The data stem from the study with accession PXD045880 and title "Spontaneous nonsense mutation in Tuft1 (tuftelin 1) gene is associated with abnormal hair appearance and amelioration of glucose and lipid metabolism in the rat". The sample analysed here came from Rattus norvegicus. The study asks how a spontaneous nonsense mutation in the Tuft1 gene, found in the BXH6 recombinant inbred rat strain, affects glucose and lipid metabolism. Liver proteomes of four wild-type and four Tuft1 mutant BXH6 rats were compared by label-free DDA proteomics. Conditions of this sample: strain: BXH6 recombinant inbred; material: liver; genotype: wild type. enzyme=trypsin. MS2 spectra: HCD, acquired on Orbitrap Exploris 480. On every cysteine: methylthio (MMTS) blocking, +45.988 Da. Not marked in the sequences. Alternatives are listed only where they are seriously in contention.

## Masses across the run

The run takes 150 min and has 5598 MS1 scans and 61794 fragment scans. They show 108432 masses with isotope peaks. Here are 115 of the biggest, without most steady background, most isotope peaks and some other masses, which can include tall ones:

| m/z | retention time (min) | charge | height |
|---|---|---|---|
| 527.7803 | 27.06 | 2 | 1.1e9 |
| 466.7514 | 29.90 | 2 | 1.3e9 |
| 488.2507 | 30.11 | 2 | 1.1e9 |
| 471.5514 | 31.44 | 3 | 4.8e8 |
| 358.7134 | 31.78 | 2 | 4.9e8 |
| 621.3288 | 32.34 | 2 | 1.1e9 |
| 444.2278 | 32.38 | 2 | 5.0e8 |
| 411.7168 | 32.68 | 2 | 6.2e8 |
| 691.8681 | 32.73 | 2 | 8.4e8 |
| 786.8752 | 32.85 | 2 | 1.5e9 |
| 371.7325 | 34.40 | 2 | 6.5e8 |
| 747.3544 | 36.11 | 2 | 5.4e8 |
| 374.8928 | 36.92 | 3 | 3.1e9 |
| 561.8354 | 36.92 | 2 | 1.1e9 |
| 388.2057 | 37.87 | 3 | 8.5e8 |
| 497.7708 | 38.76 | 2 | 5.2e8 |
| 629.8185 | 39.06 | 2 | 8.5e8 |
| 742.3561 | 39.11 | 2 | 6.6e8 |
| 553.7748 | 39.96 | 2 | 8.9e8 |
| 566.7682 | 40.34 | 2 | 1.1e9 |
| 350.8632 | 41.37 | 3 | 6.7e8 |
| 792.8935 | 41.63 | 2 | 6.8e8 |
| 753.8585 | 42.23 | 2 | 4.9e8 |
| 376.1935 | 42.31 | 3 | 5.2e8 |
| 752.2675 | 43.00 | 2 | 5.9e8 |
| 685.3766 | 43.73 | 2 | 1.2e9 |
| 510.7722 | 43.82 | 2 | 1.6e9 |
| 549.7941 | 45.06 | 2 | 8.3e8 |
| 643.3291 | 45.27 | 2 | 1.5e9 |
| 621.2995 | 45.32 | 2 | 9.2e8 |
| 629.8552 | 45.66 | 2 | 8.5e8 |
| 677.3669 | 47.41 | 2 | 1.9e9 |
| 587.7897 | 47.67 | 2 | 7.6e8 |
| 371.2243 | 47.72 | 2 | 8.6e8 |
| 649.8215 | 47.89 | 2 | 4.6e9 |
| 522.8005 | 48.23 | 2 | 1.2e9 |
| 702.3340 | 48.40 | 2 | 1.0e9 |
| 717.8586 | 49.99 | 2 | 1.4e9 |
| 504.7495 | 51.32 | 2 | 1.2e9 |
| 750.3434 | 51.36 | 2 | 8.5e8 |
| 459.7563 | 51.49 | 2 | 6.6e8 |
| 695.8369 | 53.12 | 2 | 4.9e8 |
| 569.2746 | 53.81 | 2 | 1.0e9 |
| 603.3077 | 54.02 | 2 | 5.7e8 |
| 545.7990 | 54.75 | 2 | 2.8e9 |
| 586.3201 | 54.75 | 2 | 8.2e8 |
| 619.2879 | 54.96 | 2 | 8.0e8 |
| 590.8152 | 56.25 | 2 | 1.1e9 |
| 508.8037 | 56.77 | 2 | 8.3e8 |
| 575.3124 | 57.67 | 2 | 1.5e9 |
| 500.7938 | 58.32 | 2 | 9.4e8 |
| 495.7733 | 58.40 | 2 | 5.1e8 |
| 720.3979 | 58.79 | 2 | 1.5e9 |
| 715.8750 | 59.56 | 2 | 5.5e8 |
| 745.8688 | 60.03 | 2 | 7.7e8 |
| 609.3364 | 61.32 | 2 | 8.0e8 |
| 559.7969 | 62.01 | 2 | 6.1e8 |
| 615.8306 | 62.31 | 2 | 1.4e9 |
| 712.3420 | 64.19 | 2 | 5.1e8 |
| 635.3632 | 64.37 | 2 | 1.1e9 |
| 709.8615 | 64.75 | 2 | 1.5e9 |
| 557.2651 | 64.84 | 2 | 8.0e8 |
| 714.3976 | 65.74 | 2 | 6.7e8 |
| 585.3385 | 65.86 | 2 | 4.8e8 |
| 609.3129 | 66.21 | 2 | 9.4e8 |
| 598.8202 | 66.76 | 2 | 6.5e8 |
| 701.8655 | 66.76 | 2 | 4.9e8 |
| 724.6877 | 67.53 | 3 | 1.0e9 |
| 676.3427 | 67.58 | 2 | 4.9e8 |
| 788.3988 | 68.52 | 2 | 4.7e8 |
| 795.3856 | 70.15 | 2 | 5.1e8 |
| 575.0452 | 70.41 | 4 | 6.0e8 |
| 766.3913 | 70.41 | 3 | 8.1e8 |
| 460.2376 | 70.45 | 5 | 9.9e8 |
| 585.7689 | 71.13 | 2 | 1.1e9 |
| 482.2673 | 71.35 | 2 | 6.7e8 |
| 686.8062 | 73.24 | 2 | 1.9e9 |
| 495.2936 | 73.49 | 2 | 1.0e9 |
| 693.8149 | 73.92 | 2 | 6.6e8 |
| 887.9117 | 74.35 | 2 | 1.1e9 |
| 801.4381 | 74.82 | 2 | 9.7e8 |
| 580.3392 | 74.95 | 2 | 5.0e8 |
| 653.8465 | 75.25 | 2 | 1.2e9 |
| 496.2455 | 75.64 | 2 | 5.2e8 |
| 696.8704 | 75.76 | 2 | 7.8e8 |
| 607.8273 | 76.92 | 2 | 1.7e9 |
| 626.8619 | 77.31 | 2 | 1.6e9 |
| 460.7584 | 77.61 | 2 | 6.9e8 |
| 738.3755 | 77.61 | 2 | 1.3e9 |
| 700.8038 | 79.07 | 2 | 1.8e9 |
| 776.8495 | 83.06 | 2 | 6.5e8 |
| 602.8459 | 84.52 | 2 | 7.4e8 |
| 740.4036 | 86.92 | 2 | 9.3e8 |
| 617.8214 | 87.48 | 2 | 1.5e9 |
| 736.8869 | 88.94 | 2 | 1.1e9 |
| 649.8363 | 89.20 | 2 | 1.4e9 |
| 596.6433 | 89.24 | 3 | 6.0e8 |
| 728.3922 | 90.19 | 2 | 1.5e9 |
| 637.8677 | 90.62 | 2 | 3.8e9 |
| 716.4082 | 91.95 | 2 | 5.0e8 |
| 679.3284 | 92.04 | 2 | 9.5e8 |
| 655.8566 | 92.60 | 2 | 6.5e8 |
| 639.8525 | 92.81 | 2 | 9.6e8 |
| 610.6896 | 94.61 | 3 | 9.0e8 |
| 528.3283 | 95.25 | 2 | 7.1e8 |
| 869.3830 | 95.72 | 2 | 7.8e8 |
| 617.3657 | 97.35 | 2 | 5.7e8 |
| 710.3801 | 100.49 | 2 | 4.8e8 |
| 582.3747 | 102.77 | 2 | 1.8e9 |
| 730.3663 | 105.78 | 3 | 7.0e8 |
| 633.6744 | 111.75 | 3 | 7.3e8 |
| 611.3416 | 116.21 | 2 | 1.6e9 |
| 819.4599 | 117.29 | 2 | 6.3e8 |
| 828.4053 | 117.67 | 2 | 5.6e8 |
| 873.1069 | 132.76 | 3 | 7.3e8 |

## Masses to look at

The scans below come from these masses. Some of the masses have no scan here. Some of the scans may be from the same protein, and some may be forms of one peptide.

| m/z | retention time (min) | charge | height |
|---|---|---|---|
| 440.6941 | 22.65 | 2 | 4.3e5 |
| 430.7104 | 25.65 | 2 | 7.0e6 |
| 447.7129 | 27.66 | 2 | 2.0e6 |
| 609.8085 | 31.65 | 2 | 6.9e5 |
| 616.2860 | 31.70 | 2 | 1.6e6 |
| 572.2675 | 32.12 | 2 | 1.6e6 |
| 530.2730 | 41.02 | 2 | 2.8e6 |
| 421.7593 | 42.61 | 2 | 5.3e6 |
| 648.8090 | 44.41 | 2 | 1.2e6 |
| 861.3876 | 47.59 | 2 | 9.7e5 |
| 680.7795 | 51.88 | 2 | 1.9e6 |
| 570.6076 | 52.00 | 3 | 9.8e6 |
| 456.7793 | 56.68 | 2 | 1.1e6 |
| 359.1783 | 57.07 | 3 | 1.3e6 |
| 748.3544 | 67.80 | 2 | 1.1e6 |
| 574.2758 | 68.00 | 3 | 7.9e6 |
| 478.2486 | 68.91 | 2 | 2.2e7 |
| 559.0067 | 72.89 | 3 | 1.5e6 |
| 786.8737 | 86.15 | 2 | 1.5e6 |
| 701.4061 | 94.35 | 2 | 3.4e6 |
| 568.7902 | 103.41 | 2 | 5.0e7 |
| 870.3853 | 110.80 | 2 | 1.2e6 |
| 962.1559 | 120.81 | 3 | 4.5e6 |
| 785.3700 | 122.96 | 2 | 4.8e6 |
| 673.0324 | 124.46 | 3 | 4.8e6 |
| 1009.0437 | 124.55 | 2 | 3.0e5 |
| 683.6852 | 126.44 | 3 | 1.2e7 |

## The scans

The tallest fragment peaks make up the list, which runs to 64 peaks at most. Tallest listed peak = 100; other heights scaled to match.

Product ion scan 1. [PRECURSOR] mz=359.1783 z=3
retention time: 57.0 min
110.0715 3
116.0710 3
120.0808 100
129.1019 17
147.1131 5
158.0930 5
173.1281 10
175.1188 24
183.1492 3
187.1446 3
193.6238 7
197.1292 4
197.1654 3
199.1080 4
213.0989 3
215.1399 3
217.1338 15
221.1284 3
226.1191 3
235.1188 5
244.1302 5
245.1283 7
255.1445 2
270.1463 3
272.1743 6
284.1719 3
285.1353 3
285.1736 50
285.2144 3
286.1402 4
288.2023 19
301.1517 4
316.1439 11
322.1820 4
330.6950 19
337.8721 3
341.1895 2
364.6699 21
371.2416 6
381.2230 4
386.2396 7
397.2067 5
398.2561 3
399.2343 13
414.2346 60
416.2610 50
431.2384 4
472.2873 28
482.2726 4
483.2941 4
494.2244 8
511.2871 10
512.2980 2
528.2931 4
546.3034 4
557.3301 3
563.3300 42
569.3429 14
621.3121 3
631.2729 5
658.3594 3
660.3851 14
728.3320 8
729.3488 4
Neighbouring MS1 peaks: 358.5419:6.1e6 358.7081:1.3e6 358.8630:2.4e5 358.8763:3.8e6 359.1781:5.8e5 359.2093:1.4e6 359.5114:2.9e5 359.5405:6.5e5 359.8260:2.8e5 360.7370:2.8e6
Sequence: FTVPHVCAR
Match confidence: fairly confident, 95%
Matched peaks: 120.0808 -> immonium F | 175.1188 -> y1 | 364.6699 -> y6^2+ | 316.1439 -> y5^2+ | 494.2244 -> y4 | 728.3320 -> y6 | 158.0930 -> y1-NH3 | 221.1284 -> a2 | 110.0715 -> immonium H | 341.1895 -> b6^2+

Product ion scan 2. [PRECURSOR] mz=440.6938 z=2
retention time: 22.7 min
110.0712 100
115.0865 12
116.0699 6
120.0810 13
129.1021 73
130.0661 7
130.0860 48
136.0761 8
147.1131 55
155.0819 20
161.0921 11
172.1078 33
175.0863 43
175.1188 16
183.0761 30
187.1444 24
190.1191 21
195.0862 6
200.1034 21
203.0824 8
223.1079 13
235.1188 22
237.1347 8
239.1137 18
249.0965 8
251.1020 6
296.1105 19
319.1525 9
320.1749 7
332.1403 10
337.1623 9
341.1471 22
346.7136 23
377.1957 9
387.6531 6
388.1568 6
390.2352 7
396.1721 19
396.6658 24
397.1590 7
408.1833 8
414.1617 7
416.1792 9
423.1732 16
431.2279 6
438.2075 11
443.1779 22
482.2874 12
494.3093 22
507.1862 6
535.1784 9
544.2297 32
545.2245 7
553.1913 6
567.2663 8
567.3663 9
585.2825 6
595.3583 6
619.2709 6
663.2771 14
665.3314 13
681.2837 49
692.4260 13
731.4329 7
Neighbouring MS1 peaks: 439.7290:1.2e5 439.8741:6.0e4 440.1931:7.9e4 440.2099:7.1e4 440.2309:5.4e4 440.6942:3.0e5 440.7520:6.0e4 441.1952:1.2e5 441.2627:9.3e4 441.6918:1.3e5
Sequence: AQHTFCK
Match confidence: confident, 99%
Matched peaks: 110.0712 -> immonium H | 129.1021 -> y1-H2O | 147.1131 -> y1 | 681.2837 -> y5 | 130.0860 -> y1-NH3 | 172.1078 -> a2 | 544.2297 -> y4 | 183.0761 -> b2-NH3 | 396.6658 -> y6-NH3^2+ | 341.1471 -> y5^2+ | 443.1779 -> y3 | 200.1034 -> b2 | 396.1721 -> y6-H2O^2+ | 296.1105 -> y2 | 239.1137 -> int HT | 663.2771 -> y5-H2O | 120.0810 -> immonium F | 438.2075 -> b4 | 332.1403 -> y5-H2O^2+ | 319.1525 -> b3-H2O | 535.1784 -> int HTFC | 337.1623 -> b3 | 567.2663 -> b5-H2O | 585.2825 -> b5

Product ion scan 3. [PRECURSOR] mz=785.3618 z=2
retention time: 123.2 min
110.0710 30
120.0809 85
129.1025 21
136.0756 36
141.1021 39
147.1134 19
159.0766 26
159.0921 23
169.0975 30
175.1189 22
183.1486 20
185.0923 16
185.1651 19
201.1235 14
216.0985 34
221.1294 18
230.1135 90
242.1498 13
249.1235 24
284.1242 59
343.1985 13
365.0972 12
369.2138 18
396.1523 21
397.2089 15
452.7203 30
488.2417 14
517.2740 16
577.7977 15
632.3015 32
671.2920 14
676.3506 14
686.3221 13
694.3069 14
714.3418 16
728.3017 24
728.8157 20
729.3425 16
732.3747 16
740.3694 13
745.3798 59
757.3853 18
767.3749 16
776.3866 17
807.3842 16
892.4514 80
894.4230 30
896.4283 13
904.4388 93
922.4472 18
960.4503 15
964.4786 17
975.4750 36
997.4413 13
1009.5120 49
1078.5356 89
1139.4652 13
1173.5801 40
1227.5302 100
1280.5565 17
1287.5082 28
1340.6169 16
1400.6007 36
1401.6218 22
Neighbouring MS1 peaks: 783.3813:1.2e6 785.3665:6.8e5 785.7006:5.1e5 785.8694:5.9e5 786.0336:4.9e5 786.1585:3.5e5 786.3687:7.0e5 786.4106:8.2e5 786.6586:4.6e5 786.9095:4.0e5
Sequence: TGALCWFLDEAAAR
Match confidence: confident, 99%
Matched peaks: 1227.5302 -> y10 | 230.1135 -> b3 | 1078.5356 -> y9 | 120.0809 -> immonium F | 892.4514 -> y8 | 745.3798 -> y7 | 632.3015 -> y6 | 159.0766 -> b2 | 159.0921 -> immonium W | 175.1189 -> y1 | 517.2740 -> y5 | 1340.6169 -> y11 | 242.1498 -> int GAL | 343.1985 -> b4

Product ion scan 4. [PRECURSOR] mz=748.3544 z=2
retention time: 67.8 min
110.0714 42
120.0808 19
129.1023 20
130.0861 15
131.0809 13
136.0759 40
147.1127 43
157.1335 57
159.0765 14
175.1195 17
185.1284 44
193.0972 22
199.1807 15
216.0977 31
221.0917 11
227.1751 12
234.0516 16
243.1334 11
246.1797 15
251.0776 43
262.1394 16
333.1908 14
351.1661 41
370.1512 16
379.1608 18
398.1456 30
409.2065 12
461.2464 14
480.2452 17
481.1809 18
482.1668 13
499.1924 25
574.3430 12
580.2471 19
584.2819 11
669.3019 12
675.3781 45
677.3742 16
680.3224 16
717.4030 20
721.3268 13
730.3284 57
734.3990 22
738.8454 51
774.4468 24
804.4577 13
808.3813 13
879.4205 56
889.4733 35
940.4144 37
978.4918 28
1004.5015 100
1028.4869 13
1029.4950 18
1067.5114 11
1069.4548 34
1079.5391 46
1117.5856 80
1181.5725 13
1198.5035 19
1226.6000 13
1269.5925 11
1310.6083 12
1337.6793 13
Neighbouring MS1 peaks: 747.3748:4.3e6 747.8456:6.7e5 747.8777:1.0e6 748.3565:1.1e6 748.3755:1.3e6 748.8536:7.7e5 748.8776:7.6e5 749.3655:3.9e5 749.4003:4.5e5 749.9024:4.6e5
Sequence: LALEEGCGPGPGPPR
Match confidence: confident, 99%
Matched peaks: 157.1335 -> a2 | 185.1284 -> b2 | 940.4144 -> y10 | 1069.4548 -> y11 | 734.3990 -> y8 | 1198.5035 -> y12 | 175.1195 -> y1 | 677.3742 -> y7

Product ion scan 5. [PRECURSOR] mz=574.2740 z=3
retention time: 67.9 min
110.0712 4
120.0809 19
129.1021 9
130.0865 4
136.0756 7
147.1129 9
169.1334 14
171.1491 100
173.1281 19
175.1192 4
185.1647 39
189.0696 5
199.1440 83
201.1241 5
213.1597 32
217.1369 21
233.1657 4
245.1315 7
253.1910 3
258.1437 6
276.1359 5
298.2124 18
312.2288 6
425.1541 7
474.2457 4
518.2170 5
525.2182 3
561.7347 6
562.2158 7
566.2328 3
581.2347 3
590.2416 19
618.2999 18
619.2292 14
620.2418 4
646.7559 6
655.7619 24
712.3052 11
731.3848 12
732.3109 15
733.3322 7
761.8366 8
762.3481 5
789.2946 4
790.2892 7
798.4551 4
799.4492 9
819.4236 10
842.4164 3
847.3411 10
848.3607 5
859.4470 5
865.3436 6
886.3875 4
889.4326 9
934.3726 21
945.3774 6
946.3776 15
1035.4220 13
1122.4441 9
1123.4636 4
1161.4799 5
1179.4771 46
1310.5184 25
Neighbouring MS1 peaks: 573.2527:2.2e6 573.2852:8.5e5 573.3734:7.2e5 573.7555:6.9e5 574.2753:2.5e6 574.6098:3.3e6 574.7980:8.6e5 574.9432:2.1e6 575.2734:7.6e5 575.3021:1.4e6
Sequence: VVVLMGSTSDLGHCEK
Match confidence: confident, 99%
Matched peaks: 171.1491 -> a2 | 199.1440 -> b2 | 1179.4771 -> y11 | 185.1647 -> int VL-CO | 213.1597 -> int VL | 1310.5184 -> y12 | 655.7619 -> y12^2+ | 217.1369 -> int LM-CO | 934.3726 -> y8 | 590.2416 -> y11^2+ | 298.2124 -> b3 | 732.3109 -> y6 | 619.2292 -> y5 | 1035.4220 -> y9 | 712.3052 -> y13^2+ | 847.3411 -> y7 | 1122.4441 -> y10 | 129.1021 -> y1-H2O | 147.1129 -> y1 | 761.8366 -> y14^2+ | 425.1541 -> y3 | 245.1315 -> int LM | 562.2158 -> y4 | 312.2288 -> int VVL | 561.7347 -> y10^2+ | 646.7559 -> y12-H2O^2+ | 258.1437 -> y2-H2O | 1161.4799 -> y11-H2O | 518.2170 -> y9^2+ | 189.0696 -> int MG | 110.0712 -> immonium H | 130.0865 -> y1-NH3 | 581.2347 -> y11-H2O^2+

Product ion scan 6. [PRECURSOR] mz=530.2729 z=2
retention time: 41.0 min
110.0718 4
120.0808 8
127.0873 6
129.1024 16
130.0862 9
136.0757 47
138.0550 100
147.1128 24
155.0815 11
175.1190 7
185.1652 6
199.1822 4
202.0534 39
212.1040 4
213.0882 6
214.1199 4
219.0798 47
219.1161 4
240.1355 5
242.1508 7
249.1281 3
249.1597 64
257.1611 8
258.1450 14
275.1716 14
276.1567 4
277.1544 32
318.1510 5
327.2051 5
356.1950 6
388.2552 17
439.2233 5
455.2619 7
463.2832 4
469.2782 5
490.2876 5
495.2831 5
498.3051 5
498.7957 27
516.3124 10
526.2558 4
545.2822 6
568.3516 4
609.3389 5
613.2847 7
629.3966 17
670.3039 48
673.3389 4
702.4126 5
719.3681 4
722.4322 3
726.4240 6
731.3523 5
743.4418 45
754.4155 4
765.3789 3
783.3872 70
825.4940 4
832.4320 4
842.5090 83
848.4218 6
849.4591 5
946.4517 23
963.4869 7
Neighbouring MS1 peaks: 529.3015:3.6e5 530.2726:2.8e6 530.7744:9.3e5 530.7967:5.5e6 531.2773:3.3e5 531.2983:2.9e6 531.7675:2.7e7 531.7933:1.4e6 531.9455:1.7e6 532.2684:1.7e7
Sequence: IYIGSSYEK
Match confidence: confident, 99%
Matched peaks: 783.3872 -> y7 | 249.1597 -> a2 | 670.3039 -> y6 | 136.0757 -> immonium Y | 277.1544 -> b2 | 147.1128 -> y1 | 946.4517 -> y8 | 129.1024 -> y1-H2O | 258.1450 -> y2-H2O | 130.0862 -> y1-NH3 | 613.2847 -> y5 | 439.2233 -> y3 | 276.1567 -> y2 | 526.2558 -> y4 | 765.3789 -> y7-H2O
Likely also present: AM[+15.9949]VNLQIQK, charge 2, m/z 530.80; its peaks: 219.0798 -> b2 | 275.1716 -> y2 | 318.1510 -> b3 | 388.2552 -> y3 | 516.3124 -> y4 | 629.3966 -> y5 | 743.4418 -> y6 | 842.5090 -> y7

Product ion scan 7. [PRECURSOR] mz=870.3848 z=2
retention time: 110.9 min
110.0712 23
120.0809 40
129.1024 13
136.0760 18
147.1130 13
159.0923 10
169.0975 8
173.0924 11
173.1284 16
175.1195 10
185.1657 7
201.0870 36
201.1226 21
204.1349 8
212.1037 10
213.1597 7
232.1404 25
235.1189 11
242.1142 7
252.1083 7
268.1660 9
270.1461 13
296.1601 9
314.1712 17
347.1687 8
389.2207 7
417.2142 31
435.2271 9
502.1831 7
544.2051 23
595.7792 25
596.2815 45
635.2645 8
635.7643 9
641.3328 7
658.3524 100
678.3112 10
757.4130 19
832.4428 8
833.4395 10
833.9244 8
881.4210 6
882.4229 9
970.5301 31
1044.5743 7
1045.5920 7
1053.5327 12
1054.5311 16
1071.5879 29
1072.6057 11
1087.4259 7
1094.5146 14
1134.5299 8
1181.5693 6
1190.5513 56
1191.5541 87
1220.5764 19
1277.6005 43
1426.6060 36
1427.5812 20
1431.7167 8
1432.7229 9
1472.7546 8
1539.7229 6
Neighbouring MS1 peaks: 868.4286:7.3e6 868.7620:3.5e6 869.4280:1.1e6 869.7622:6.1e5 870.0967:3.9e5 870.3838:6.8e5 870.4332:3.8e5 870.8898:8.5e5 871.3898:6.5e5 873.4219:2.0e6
Sequence: EALCGCTVNVPTLDGR
Match confidence: confident, 99%
Matched peaks: 658.3524 -> y6 | 1277.6005 -> y12 | 1426.6060 -> y13 | 201.0870 -> b2 | 970.5301 -> y9 | 1071.5879 -> y10 | 232.1404 -> y2 | 1220.5764 -> y11 | 757.4130 -> y7 | 314.1712 -> b3 | 173.0924 -> a2 | 175.1195 -> y1 | 296.1601 -> b3-H2O | 347.1687 -> y3 | 502.1831 -> b5-H2O | 641.3328 -> y6-NH3

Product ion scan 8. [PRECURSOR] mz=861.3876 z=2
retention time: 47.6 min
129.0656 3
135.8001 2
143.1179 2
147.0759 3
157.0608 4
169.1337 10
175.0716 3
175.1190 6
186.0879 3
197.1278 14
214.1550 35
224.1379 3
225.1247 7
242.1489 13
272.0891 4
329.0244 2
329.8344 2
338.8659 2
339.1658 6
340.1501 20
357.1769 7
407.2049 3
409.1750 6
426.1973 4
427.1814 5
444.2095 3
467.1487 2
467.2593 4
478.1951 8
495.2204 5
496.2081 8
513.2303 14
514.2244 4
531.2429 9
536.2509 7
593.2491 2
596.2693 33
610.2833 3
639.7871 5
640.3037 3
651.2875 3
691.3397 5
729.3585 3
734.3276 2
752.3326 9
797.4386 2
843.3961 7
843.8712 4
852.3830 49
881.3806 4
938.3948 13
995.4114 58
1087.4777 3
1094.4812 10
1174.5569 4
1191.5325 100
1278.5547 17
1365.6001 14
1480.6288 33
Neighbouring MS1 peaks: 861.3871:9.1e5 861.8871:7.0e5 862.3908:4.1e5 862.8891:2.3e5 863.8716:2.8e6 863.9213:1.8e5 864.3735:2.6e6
Sequence: QIDSSPVGGETDEMTR
Match confidence: confident, 99%
Matched peaks: 1191.5325 -> y11 | 995.4114 -> y9 | 852.3830 -> precursor-H2O^2+ | 214.1550 -> a2 | 1480.6288 -> y14 | 596.2693 -> y11^2+ | 340.1501 -> b3-NH3 | 1278.5547 -> y12 | 1365.6001 -> y13 | 197.1278 -> int PV | 513.2303 -> b5-H2O | 242.1489 -> b2 | 938.3948 -> y8 | 169.1337 -> int PV-CO | 1094.4812 -> y10 | 752.3326 -> y6 | 531.2429 -> b5 | 225.1247 -> b2-NH3 | 536.2509 -> y4 | 357.1769 -> b3 | 339.1658 -> b3-H2O | 175.1190 -> y1 | 639.7871 -> y12^2+ | 427.1814 -> b4-NH3 | 426.1973 -> b4-H2O | 157.0608 -> int SS-H2O | 407.2049 -> y3 | 444.2095 -> b4 | 610.2833 -> b6-H2O | 147.0759 -> int SS-CO | 224.1379 -> b2-H2O | 175.0716 -> int SS

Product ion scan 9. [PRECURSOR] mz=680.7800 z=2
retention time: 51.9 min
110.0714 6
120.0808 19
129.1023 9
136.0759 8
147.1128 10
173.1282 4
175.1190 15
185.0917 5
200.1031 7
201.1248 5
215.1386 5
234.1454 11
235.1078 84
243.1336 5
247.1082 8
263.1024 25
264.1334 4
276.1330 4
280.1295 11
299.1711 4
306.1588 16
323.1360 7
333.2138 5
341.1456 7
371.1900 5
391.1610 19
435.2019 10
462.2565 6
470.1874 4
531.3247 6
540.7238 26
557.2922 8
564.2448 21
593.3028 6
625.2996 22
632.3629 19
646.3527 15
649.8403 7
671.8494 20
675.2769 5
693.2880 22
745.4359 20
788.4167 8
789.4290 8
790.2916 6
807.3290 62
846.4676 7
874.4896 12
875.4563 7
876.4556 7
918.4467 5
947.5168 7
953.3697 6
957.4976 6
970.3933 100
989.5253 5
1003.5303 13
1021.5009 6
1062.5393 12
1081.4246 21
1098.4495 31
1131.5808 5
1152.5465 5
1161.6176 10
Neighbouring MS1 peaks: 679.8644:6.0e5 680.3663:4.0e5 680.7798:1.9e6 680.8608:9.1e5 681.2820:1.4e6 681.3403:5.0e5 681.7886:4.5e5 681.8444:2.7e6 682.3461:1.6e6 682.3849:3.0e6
Sequence: DFQYNEEEMR
Match confidence: confident, 99%
Matched peaks: 970.3933 -> y7 | 235.1078 -> a2 | 807.3290 -> y6 | 1098.4495 -> y8 | 540.7238 -> y8-H2O^2+ | 263.1024 -> b2 | 693.2880 -> y5 | 564.2448 -> y4 | 1081.4246 -> y8-NH3 | 391.1610 -> b3 | 120.0808 -> immonium F | 306.1588 -> y2 | 175.1190 -> y1 | 435.2019 -> y3 | 136.0759 -> immonium Y | 953.3697 -> y7-NH3 | 675.2769 -> y5-H2O | 276.1330 -> int FQ

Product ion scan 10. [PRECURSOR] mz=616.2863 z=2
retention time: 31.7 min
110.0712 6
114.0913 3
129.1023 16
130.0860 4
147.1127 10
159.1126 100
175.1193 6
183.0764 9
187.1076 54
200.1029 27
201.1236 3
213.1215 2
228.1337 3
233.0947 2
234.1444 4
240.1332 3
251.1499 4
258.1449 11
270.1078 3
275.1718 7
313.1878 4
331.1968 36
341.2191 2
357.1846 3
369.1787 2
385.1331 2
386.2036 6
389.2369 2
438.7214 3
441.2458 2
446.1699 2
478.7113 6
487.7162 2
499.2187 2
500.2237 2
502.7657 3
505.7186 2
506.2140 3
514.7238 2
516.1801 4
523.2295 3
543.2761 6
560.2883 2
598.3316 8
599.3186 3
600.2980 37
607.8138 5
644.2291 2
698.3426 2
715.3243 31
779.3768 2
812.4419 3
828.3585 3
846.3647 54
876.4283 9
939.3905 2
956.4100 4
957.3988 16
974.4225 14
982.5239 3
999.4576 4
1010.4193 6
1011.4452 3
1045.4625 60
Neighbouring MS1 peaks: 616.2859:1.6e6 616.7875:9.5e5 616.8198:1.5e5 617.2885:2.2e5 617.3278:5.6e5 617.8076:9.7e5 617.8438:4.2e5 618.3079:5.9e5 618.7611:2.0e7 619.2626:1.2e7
Sequence: SVAQMDGPDPSK
Match confidence: confident, 99%
Matched peaks: 159.1126 -> a2 | 1045.4625 -> y10 | 846.3647 -> y8 | 187.1076 -> b2 | 600.2980 -> y6 | 331.1968 -> y3 | 715.3243 -> y7 | 200.1029 -> int AQ | 957.3988 -> y9-NH3 | 129.1023 -> y1-H2O | 974.4225 -> y9 | 258.1449 -> b3 | 147.1127 -> y1 | 543.2761 -> y5 | 478.7113 -> y9-H2O^2+ | 386.2036 -> b4 | 234.1444 -> y2 | 313.1878 -> y3-H2O | 956.4100 -> y9-H2O | 130.0860 -> y1-NH3 | 828.3585 -> y8-H2O | 270.1078 -> int DGP | 240.1332 -> b3-H2O | 523.2295 -> y10^2+ | 487.7162 -> y9^2+ | 446.1699 -> int AQMD | 514.7238 -> y10-NH3^2+ | 369.1787 -> b4-NH3 | 385.1331 -> int DGPD

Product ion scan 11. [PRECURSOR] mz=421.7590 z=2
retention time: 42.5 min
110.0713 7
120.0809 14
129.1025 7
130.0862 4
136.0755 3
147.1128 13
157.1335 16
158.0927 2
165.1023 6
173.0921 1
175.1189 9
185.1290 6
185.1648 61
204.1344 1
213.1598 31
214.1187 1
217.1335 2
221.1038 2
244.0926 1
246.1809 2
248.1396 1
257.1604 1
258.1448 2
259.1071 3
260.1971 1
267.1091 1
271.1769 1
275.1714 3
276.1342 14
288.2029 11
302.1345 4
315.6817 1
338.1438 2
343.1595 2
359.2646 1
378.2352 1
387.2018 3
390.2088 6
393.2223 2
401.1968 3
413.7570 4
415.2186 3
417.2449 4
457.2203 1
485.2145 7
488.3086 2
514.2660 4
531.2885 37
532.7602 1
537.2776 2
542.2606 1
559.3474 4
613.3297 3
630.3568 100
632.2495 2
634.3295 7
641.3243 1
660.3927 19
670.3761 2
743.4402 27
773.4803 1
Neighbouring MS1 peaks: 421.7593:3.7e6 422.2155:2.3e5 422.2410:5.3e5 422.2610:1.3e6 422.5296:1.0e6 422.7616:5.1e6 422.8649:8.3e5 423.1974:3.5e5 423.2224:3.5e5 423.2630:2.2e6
Sequence: VLVNELR
Match confidence: confident, 99%
Matched peaks: 630.3568 -> y5 | 185.1648 -> a2 | 531.2885 -> y4 | 213.1598 -> b2 | 743.4402 -> y6 | 288.2029 -> y2 | 175.1189 -> y1 | 417.2449 -> y3 | 514.2660 -> y4-NH3 | 613.3297 -> y5-NH3 | 158.0927 -> y1-NH3 | 343.1595 -> int VNE | 315.6817 -> y5^2+ | 271.1769 -> y2-NH3 | 214.1187 -> int VN | 244.0926 -> int NE
Likely also present: HEAFM[+15.9949]PFSAGR, charge 3, m/z 422.53; its peaks: 267.1091 -> b2 | 338.1438 -> b3 | 390.2088 -> y4 | 485.2145 -> b4 | 537.2776 -> y5 | 632.2495 -> b5 | 634.3295 -> y6

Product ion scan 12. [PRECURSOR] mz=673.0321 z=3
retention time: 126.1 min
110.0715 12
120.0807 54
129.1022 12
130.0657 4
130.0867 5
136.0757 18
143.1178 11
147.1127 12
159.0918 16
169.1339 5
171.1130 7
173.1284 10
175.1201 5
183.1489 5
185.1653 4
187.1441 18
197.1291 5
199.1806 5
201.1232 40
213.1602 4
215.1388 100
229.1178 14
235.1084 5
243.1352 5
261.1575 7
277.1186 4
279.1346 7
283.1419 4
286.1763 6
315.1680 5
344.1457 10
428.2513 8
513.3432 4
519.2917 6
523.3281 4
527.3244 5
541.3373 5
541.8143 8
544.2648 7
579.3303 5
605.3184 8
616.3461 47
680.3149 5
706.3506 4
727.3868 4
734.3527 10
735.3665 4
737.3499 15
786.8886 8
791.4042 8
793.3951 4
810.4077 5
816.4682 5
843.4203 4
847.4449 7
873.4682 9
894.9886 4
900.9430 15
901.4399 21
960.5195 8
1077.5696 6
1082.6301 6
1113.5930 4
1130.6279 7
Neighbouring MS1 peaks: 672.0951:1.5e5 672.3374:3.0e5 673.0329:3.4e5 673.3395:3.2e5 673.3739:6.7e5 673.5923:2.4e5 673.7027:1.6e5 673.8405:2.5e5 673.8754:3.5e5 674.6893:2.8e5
Sequence: DIDLSPVTVGFGSIPPQFK
Match confidence: confident, 99%
Matched peaks: 120.0807 -> immonium F | 616.3461 -> y5 | 201.1232 -> a2 | 229.1178 -> b2 | 129.1022 -> y1-H2O | 147.1127 -> y1 | 344.1457 -> b3 | 873.4682 -> y8 | 544.2648 -> b5 | 1077.5696 -> y10 | 519.2917 -> y4 | 130.0867 -> y1-NH3 | 816.4682 -> y7 | 894.9886 -> y17^2+

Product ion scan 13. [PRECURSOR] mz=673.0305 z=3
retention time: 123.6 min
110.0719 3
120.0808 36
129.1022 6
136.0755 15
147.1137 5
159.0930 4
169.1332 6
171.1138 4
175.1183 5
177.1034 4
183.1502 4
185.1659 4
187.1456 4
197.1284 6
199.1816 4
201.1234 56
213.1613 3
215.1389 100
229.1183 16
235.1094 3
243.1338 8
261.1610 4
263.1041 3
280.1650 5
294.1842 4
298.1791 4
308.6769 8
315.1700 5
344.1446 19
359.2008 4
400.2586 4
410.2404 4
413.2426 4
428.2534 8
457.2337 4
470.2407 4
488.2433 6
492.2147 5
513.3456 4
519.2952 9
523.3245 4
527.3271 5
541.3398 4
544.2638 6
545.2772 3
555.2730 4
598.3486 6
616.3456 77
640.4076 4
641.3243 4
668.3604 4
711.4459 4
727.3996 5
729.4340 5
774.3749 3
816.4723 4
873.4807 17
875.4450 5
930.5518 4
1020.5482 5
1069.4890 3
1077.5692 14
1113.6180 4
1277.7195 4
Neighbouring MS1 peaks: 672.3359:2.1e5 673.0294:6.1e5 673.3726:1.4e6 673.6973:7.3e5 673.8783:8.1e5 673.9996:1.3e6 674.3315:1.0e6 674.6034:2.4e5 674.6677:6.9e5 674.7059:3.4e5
Same precursor as scan 12, but 2 min earlier. Shared peaks include scan 12's b3, b5, y1, y4, y5, y7, y8 and y10.
Sequence: DIDLSPVTVGFGSIPPQFK
Match confidence: confident, 99%
Matched peaks: 616.3456 -> y5 | 201.1234 -> a2 | 120.0808 -> immonium F | 344.1446 -> b3 | 873.4807 -> y8 | 229.1183 -> b2 | 1077.5692 -> y10 | 519.2952 -> y4 | 308.6769 -> y5^2+ | 169.1332 -> int PV-CO | 544.2638 -> b5 | 197.1284 -> int PV | 129.1022 -> y1-H2O | 280.1650 -> int LSP-H2O | 1020.5482 -> y9 | 729.4340 -> y6 | 147.1137 -> y1 | 457.2337 -> b4 | 294.1842 -> y2 | 298.1791 -> int LSP | 470.2407 -> int PPQF | 816.4723 -> y7 | 641.3243 -> b6
Likely also present: LGGSLIVAFEGSPV, charge 2, m/z 673.37; its peaks: 171.1138 -> b2 | 215.1389 -> y2 | 315.1700 -> b4 | 428.2534 -> b5 | 541.3398 -> b6 | 640.4076 -> b7 | 711.4459 -> b8

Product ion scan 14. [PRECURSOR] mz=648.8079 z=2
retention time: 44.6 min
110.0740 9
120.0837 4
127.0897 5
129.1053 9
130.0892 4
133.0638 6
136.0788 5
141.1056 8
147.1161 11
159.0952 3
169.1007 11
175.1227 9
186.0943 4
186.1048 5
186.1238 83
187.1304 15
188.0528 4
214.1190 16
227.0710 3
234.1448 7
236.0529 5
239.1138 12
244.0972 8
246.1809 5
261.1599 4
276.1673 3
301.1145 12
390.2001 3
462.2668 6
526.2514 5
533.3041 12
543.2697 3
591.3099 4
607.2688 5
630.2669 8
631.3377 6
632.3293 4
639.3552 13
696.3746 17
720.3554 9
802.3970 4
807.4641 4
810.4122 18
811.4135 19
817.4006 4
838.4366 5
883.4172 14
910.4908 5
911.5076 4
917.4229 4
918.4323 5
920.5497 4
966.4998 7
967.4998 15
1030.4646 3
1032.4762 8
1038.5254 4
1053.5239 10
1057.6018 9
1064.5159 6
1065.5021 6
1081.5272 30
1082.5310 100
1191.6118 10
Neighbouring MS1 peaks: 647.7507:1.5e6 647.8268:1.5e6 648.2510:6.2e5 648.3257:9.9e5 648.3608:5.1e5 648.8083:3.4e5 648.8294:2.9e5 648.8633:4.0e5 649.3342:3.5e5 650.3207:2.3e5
Sequence: DQGLYINDSSGK
Match confidence: fairly confident, 90%
Matched peaks: 186.1238 -> y2-H2O | 883.4172 -> y8 | 301.1145 -> b3 | 1053.5239 -> y10 | 720.3554 -> y7 | 607.2688 -> y6

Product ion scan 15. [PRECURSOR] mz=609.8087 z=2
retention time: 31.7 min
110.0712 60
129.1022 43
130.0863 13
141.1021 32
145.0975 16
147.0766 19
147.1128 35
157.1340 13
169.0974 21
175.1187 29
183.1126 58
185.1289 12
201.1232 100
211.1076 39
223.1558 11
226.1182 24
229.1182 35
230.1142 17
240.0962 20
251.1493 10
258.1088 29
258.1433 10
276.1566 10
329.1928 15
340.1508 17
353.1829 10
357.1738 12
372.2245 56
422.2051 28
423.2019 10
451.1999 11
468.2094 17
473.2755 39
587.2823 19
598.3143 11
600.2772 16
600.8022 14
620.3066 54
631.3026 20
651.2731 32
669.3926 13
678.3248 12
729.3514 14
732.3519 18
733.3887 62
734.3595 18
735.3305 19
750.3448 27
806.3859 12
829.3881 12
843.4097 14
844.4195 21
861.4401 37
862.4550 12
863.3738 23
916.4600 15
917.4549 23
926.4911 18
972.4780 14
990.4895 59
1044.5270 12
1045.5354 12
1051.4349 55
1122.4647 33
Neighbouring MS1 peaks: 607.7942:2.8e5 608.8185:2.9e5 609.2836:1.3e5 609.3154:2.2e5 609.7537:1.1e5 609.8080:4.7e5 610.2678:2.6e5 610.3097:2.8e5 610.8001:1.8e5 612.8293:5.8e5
Sequence: EVEQLM[+15.9949]TPQK
Match confidence: confident, 99%
Matched peaks: 201.1232 -> a2 | 733.3887 -> y6 | 990.4895 -> y8 | 372.2245 -> y3 | 620.3066 -> y5 | 129.1022 -> y1-H2O | 211.1076 -> b2-H2O | 473.2755 -> y4 | 861.4401 -> y7 | 147.1128 -> y1 | 229.1182 -> b2 | 844.4195 -> y7-NH3 | 926.4911 -> y8-CH4SO | 468.2094 -> b4-H2O | 340.1508 -> b3-H2O | 972.4780 -> y8-H2O | 600.8022 -> precursor-H2O^2+ | 669.3926 -> y6-CH4SO | 130.0863 -> y1-NH3 | 357.1738 -> int VEQ | 258.1433 -> y2-NH3

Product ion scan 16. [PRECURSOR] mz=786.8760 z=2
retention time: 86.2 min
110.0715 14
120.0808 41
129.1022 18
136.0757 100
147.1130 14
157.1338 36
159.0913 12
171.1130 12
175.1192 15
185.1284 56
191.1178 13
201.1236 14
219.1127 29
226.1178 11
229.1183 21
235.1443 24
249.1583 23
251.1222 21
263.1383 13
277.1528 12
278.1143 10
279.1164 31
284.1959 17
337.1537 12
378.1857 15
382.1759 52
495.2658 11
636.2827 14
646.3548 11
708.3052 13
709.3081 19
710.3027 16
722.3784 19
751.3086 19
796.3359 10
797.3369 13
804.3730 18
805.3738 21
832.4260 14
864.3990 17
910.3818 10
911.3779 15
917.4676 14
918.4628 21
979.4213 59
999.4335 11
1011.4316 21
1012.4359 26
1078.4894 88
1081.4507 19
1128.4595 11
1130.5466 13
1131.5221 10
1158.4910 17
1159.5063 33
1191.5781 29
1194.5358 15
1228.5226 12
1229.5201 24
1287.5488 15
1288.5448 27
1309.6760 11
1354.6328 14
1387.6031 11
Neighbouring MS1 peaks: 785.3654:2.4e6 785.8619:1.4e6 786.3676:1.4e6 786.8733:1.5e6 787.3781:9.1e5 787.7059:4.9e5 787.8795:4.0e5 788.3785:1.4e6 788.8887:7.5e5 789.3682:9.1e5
Sequence: FAYIVDLDSDTADK
Match confidence: confident, 99%
Matched peaks: 136.0757 -> immonium Y | 1078.4894 -> y10 | 979.4213 -> y9 | 382.1759 -> b3 | 120.0808 -> immonium F | 219.1127 -> b2 | 1191.5781 -> y11 | 751.3086 -> y7 | 129.1022 -> y1-H2O | 864.3990 -> y8 | 1354.6328 -> y12 | 147.1130 -> y1 | 636.2827 -> y6 | 191.1178 -> a2 | 495.2658 -> b4

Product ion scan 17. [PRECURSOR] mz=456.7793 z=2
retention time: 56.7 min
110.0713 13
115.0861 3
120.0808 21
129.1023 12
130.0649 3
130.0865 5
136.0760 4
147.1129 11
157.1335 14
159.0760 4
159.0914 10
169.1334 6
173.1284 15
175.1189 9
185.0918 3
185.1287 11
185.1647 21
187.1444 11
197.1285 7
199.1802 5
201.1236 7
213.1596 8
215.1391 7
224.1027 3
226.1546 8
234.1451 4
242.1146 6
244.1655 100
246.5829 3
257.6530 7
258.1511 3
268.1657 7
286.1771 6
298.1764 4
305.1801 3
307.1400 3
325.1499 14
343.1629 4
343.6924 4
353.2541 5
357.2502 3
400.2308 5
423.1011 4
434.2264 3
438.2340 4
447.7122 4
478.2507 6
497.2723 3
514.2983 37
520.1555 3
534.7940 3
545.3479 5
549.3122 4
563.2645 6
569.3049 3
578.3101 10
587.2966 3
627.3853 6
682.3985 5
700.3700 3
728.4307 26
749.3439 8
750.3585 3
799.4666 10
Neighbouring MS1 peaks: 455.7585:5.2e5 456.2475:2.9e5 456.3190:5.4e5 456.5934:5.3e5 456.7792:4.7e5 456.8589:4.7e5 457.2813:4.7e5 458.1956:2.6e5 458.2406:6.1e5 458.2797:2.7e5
Sequence: LATLPLER
Match confidence: confident, 99%
Matched peaks: 514.2983 -> y4 | 728.4307 -> y6 | 157.1335 -> a2 | 185.1287 -> b2 | 799.4666 -> y7 | 175.1189 -> y1 | 268.1657 -> b3-H2O | 257.6530 -> y4^2+ | 286.1771 -> b3 | 627.3853 -> y5 | 497.2723 -> y4-NH3

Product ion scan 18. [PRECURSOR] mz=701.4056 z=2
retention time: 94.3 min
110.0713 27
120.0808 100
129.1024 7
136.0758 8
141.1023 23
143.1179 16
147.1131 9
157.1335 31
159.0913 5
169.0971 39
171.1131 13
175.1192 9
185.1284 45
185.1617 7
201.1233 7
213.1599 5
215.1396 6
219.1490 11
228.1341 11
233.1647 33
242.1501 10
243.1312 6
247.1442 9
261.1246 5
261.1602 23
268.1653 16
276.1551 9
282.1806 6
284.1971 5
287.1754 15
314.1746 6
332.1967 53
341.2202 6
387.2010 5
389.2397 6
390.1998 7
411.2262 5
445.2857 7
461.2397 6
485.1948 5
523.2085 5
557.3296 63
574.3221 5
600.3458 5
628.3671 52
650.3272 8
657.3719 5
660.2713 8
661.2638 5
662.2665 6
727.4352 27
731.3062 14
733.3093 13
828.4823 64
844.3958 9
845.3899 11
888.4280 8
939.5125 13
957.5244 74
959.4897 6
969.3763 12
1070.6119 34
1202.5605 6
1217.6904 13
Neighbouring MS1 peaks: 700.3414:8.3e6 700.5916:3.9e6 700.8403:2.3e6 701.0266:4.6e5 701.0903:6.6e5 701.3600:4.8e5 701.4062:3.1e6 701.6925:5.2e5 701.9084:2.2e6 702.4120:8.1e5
Sequence: ALFLETVAPAIEK
Match confidence: confident, 99%
Matched peaks: 120.0808 -> immonium F | 957.5244 -> y9 | 828.4823 -> y8 | 557.3296 -> y5 | 332.1967 -> b3 | 628.3671 -> y6 | 185.1284 -> b2 | 169.0971 -> int AP | 1070.6119 -> y10 | 233.1647 -> int LF-CO | 157.1335 -> a2 | 727.4352 -> y7 | 141.1023 -> int AP-CO | 261.1602 -> int LF | 143.1179 -> int VA-CO | 268.1653 -> int VAP | 171.1131 -> int VA | 939.5125 -> y9-H2O | 276.1551 -> y2 | 147.1131 -> y1 | 390.1998 -> int FLE | 445.2857 -> b4 | 201.1233 -> int TV | 129.1024 -> y1-H2O | 389.2397 -> y3 | 282.1806 -> int PAI | 411.2262 -> int PAIE | 574.3221 -> b5

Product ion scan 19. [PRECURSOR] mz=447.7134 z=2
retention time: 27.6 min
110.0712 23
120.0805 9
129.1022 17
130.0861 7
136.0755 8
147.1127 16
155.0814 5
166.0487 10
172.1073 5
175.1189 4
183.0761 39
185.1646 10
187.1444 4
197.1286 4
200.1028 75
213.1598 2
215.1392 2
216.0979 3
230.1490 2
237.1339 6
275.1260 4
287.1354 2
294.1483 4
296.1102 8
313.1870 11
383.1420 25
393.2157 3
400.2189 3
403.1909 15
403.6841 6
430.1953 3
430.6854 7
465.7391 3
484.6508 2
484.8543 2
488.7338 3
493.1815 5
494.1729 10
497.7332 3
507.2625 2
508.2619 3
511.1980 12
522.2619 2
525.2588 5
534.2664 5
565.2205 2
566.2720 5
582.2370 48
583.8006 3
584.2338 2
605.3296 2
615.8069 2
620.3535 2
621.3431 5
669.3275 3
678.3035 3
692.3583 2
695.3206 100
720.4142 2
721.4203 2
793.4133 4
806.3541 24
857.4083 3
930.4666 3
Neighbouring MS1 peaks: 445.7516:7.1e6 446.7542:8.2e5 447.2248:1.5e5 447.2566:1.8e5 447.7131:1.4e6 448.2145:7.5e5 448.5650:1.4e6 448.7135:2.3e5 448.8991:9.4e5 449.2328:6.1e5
Sequence: AQLAQSCK
Match confidence: confident, 99%
Matched peaks: 695.3206 -> y6 | 200.1028 -> b2 | 582.2370 -> y5 | 183.0761 -> b2-NH3 | 383.1420 -> y3 | 806.3541 -> y7-NH3 | 129.1022 -> y1-H2O | 147.1127 -> y1 | 403.1909 -> y7-H2O^2+ | 511.1980 -> y4 | 313.1870 -> b3 | 494.1729 -> y4-NH3 | 296.1102 -> y2 | 130.0861 -> y1-NH3 | 403.6841 -> y7-NH3^2+ | 172.1073 -> a2 | 400.2189 -> int LAQS | 216.0979 -> int QS | 287.1354 -> int AQS
Likely also present: IVHHTSFEVM[+15.9949]K, charge 3, m/z 448.57; its peaks: 213.1598 -> b2 | 294.1483 -> y2 | 393.2157 -> y3 | 522.2619 -> y4 | 669.3275 -> y5 | 857.4083 -> y7

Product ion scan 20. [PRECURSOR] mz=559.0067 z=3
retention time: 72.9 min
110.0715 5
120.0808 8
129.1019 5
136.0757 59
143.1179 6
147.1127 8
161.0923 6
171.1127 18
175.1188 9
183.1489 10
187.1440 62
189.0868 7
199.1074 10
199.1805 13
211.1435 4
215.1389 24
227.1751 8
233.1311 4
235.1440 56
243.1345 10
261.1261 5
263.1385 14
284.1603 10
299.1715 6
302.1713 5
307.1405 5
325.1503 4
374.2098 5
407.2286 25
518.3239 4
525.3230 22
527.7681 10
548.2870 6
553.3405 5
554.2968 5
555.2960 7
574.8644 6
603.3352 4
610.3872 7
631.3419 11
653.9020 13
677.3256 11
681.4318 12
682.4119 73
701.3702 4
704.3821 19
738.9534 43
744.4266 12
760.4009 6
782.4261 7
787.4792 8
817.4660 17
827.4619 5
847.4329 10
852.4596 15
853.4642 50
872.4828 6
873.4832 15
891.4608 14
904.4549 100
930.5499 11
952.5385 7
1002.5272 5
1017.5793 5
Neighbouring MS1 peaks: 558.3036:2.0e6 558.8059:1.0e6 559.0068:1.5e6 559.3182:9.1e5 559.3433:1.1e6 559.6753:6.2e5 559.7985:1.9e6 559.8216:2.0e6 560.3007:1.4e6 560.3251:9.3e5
Sequence: TPLGSALLRPNPVLAR
Match confidence: confident, 99%
Matched peaks: 682.4119 -> y13^2+ | 738.9534 -> y14^2+ | 525.3230 -> y15^3+ | 171.1127 -> a2 | 653.9020 -> y12^2+ | 199.1074 -> b2 | 175.1188 -> y1 | 787.4792 -> y15^2+ | 610.3872 -> y11^2+ | 574.8644 -> y10^2+ | 518.3239 -> y9^2+

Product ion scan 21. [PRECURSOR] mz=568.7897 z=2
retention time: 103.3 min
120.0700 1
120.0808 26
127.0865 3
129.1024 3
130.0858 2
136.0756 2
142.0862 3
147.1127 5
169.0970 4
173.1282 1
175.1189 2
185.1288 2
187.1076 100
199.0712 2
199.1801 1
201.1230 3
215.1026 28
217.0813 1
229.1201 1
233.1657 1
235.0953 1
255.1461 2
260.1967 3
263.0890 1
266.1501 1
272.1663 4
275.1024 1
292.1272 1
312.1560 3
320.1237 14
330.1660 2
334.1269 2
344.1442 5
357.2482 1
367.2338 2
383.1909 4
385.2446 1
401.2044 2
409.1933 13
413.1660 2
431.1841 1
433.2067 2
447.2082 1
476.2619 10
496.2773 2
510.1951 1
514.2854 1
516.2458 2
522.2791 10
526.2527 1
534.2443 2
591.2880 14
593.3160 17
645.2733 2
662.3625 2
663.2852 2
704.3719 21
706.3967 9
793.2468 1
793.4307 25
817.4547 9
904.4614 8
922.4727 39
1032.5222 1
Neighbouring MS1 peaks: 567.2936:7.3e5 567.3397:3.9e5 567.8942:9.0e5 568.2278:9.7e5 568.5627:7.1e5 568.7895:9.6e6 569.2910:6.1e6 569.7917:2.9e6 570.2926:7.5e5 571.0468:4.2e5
Sequence: DVESLALCLK
Match confidence: confident, 99%
Matched peaks: 187.1076 -> a2 | 922.4727 -> y8 | 215.1026 -> b2 | 793.4307 -> y7 | 593.3160 -> y5 | 409.1933 -> y3 | 522.2791 -> y4 | 706.3967 -> y6 | 904.4614 -> y8-H2O | 147.1127 -> y1 | 344.1442 -> b3 | 260.1967 -> y2 | 312.1560 -> int ESL-H2O | 129.1024 -> y1-H2O | 201.1230 -> int SL | 413.1660 -> b4-H2O | 199.0712 -> int ES-H2O | 401.2044 -> int ESLA | 130.0858 -> y1-NH3 | 185.1288 -> int LA | 330.1660 -> int ESL | 334.1269 -> int ALC | 447.2082 -> int LALC | 229.1201 -> int VE | 173.1282 -> int SL-CO | 217.0813 -> int ES | 385.2446 -> int SLAL | 526.2527 -> b5-H2O | 263.0890 -> int LC | 235.0953 -> int LC-CO

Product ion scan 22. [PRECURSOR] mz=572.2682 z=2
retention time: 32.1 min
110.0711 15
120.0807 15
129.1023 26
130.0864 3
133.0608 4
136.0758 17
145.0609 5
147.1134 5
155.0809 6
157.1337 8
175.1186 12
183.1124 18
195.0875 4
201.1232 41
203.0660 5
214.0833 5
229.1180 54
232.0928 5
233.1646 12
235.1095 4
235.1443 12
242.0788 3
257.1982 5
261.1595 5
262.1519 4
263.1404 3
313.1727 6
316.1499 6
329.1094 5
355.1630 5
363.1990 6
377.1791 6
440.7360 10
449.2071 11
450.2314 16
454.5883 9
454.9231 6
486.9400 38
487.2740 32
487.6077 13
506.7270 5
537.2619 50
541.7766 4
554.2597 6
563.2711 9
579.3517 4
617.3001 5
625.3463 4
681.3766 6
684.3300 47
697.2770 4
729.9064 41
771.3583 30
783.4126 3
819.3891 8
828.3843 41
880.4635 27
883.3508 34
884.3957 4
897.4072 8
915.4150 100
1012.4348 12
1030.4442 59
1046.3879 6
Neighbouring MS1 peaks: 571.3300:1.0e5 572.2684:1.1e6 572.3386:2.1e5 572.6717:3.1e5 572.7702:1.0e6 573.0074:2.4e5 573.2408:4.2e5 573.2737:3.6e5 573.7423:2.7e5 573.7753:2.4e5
Sequence: LDSGSFSSTSR
Match confidence: confident, 99%
Matched peaks: 915.4150 -> y9 | 1030.4442 -> y10 | 229.1180 -> b2 | 537.2619 -> y5 | 684.3300 -> y6 | 201.1232 -> a2 | 828.3843 -> y8 | 771.3583 -> y7 | 450.2314 -> y4 | 120.0807 -> immonium F | 175.1186 -> y1 | 1012.4348 -> y10-H2O | 449.2071 -> y9-H2O^2+ | 897.4072 -> y9-H2O | 316.1499 -> b3 | 377.1791 -> y7-H2O^2+ | 363.1990 -> y3 | 214.0833 -> int SGS-H2O | 145.0609 -> int SG | 232.0928 -> int SGS | 355.1630 -> b4-H2O | 203.0660 -> int DS | 262.1519 -> y2 | 235.1095 -> int SF

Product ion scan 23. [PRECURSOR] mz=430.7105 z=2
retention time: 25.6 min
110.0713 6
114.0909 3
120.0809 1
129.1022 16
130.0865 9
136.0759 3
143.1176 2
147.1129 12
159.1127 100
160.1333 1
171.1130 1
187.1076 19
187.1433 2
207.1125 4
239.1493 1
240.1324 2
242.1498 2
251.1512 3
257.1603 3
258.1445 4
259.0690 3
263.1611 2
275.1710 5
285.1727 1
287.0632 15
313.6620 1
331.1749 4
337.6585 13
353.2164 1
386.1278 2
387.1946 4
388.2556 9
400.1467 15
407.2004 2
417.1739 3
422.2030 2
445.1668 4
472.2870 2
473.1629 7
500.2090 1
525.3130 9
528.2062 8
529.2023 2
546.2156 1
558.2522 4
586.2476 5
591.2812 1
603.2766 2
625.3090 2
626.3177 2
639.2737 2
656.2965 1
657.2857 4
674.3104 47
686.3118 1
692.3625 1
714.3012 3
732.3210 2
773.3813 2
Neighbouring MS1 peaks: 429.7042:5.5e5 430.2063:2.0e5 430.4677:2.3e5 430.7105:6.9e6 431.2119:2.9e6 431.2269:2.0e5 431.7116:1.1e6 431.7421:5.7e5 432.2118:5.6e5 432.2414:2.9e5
Sequence: SVCHLQK
Match confidence: confident, 99%
Matched peaks: 159.1127 -> a2 | 674.3104 -> y5 | 187.1076 -> b2 | 129.1022 -> y1-H2O | 400.1467 -> int CHL | 287.0632 -> int CH | 337.6585 -> y5^2+ | 147.1129 -> y1 | 388.2556 -> y3 | 130.0865 -> y1-NH3 | 525.3130 -> y4 | 528.2062 -> int CHLQ | 473.1629 -> b4 | 110.0713 -> immonium H | 586.2476 -> b5 | 275.1710 -> y2 | 387.1946 -> y6^2+ | 657.2857 -> y5-NH3 | 558.2522 -> a5 | 258.1445 -> y2-NH3 | 445.1668 -> a4 | 714.3012 -> b6 | 251.1512 -> int HL | 257.1603 -> y2-H2O | 259.0690 -> int CH-CO | 263.1611 -> y4^2+ | 242.1498 -> int LQ | 773.3813 -> y6 | 686.3118 -> a6

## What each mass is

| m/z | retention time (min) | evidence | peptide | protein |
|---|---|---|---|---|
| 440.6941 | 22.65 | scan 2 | AQHTFCK | Cenpv |
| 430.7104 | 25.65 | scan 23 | SVCHLQK | Anxa2 |
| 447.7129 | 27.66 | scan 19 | AQLAQSCK | Nags |
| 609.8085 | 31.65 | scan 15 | EVEQLM[+15.9949]TPQK | Faah |
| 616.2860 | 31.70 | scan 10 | SVAQMDGPDPSK | Nmnat3 |
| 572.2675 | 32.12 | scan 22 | LDSGSFSSTSR | Sec16a |
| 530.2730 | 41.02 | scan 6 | IYIGSSYEK | Cpb2 |
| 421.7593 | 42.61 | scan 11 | VLVNELR | Nags |
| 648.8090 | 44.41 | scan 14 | DQGLYINDSSGK | Nmnat3 |
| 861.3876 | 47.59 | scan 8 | QIDSSPVGGETDEMTR | Sec16a |
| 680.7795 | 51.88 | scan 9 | DFQYNEEEMR | Atp6v1c1 |
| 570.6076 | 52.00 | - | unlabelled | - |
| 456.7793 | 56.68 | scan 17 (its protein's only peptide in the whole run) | LATLPLER | Mfsd4b4 (rests on one peptide) |
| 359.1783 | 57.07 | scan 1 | FTVPHVCAR | Sec16a |
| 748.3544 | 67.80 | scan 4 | LALEEGCGPGPGPPR | Trim47 |
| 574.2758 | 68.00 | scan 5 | VVVLMGSTSDLGHCEK | Paics |
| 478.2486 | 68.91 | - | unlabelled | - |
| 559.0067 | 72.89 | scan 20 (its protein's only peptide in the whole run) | TPLGSALLRPNPVLAR | Nfkbib (rests on one peptide) |
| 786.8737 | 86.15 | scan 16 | FAYIVDLDSDTADK | Trim47 |
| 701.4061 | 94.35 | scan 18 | ALFLETVAPAIEK | Mrpl41 |
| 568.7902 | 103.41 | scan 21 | DVESLALCLK | Faah |
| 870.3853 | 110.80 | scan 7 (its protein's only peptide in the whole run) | EALCGCTVNVPTLDGR | Dnajb1 (rests on one peptide) |
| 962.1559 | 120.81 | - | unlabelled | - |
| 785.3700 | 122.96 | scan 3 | TGALCWFLDEAAAR | Pgls |
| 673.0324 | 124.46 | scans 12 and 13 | DIDLSPVTVGFGSIPPQFK | Cyp2e1 |
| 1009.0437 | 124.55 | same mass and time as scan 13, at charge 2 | DIDLSPVTVGFGSIPPQFK | Cyp2e1 |
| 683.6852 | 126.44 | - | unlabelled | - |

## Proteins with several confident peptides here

- Scans 1, 8 and 22: 3 peptides of Protein transport protein sec16 (Sec16a, A0A8I5ZTA3). These scans cover residues 391-401, 579-594 and 1448-1456 of its 2366 residues.
- Scans 4 and 16: 2 peptides of E3 ubiquitin-protein ligase TRIM47 (Trim47, A6HKU0). These scans cover residues 345-359 and 430-443 of its 642 residues.
- Scans 10 and 14: 2 peptides of Nicotinamide-nucleotide adenylyltransferase (Nmnat3, F7F588). These scans cover residues 107-118 and 228-239 of its 245 residues.
- Scans 11 and 19: 2 peptides of N-acetylglutamate synthase (Nags, D4A904). These scans cover residues 244-258 of its 584 residues.
- Scans 15 and 21: 2 peptides of Fatty-acid amide hydrolase 1 (Faah, P97612). These scans cover residues 286-295 and 567-576 of its 579 residues.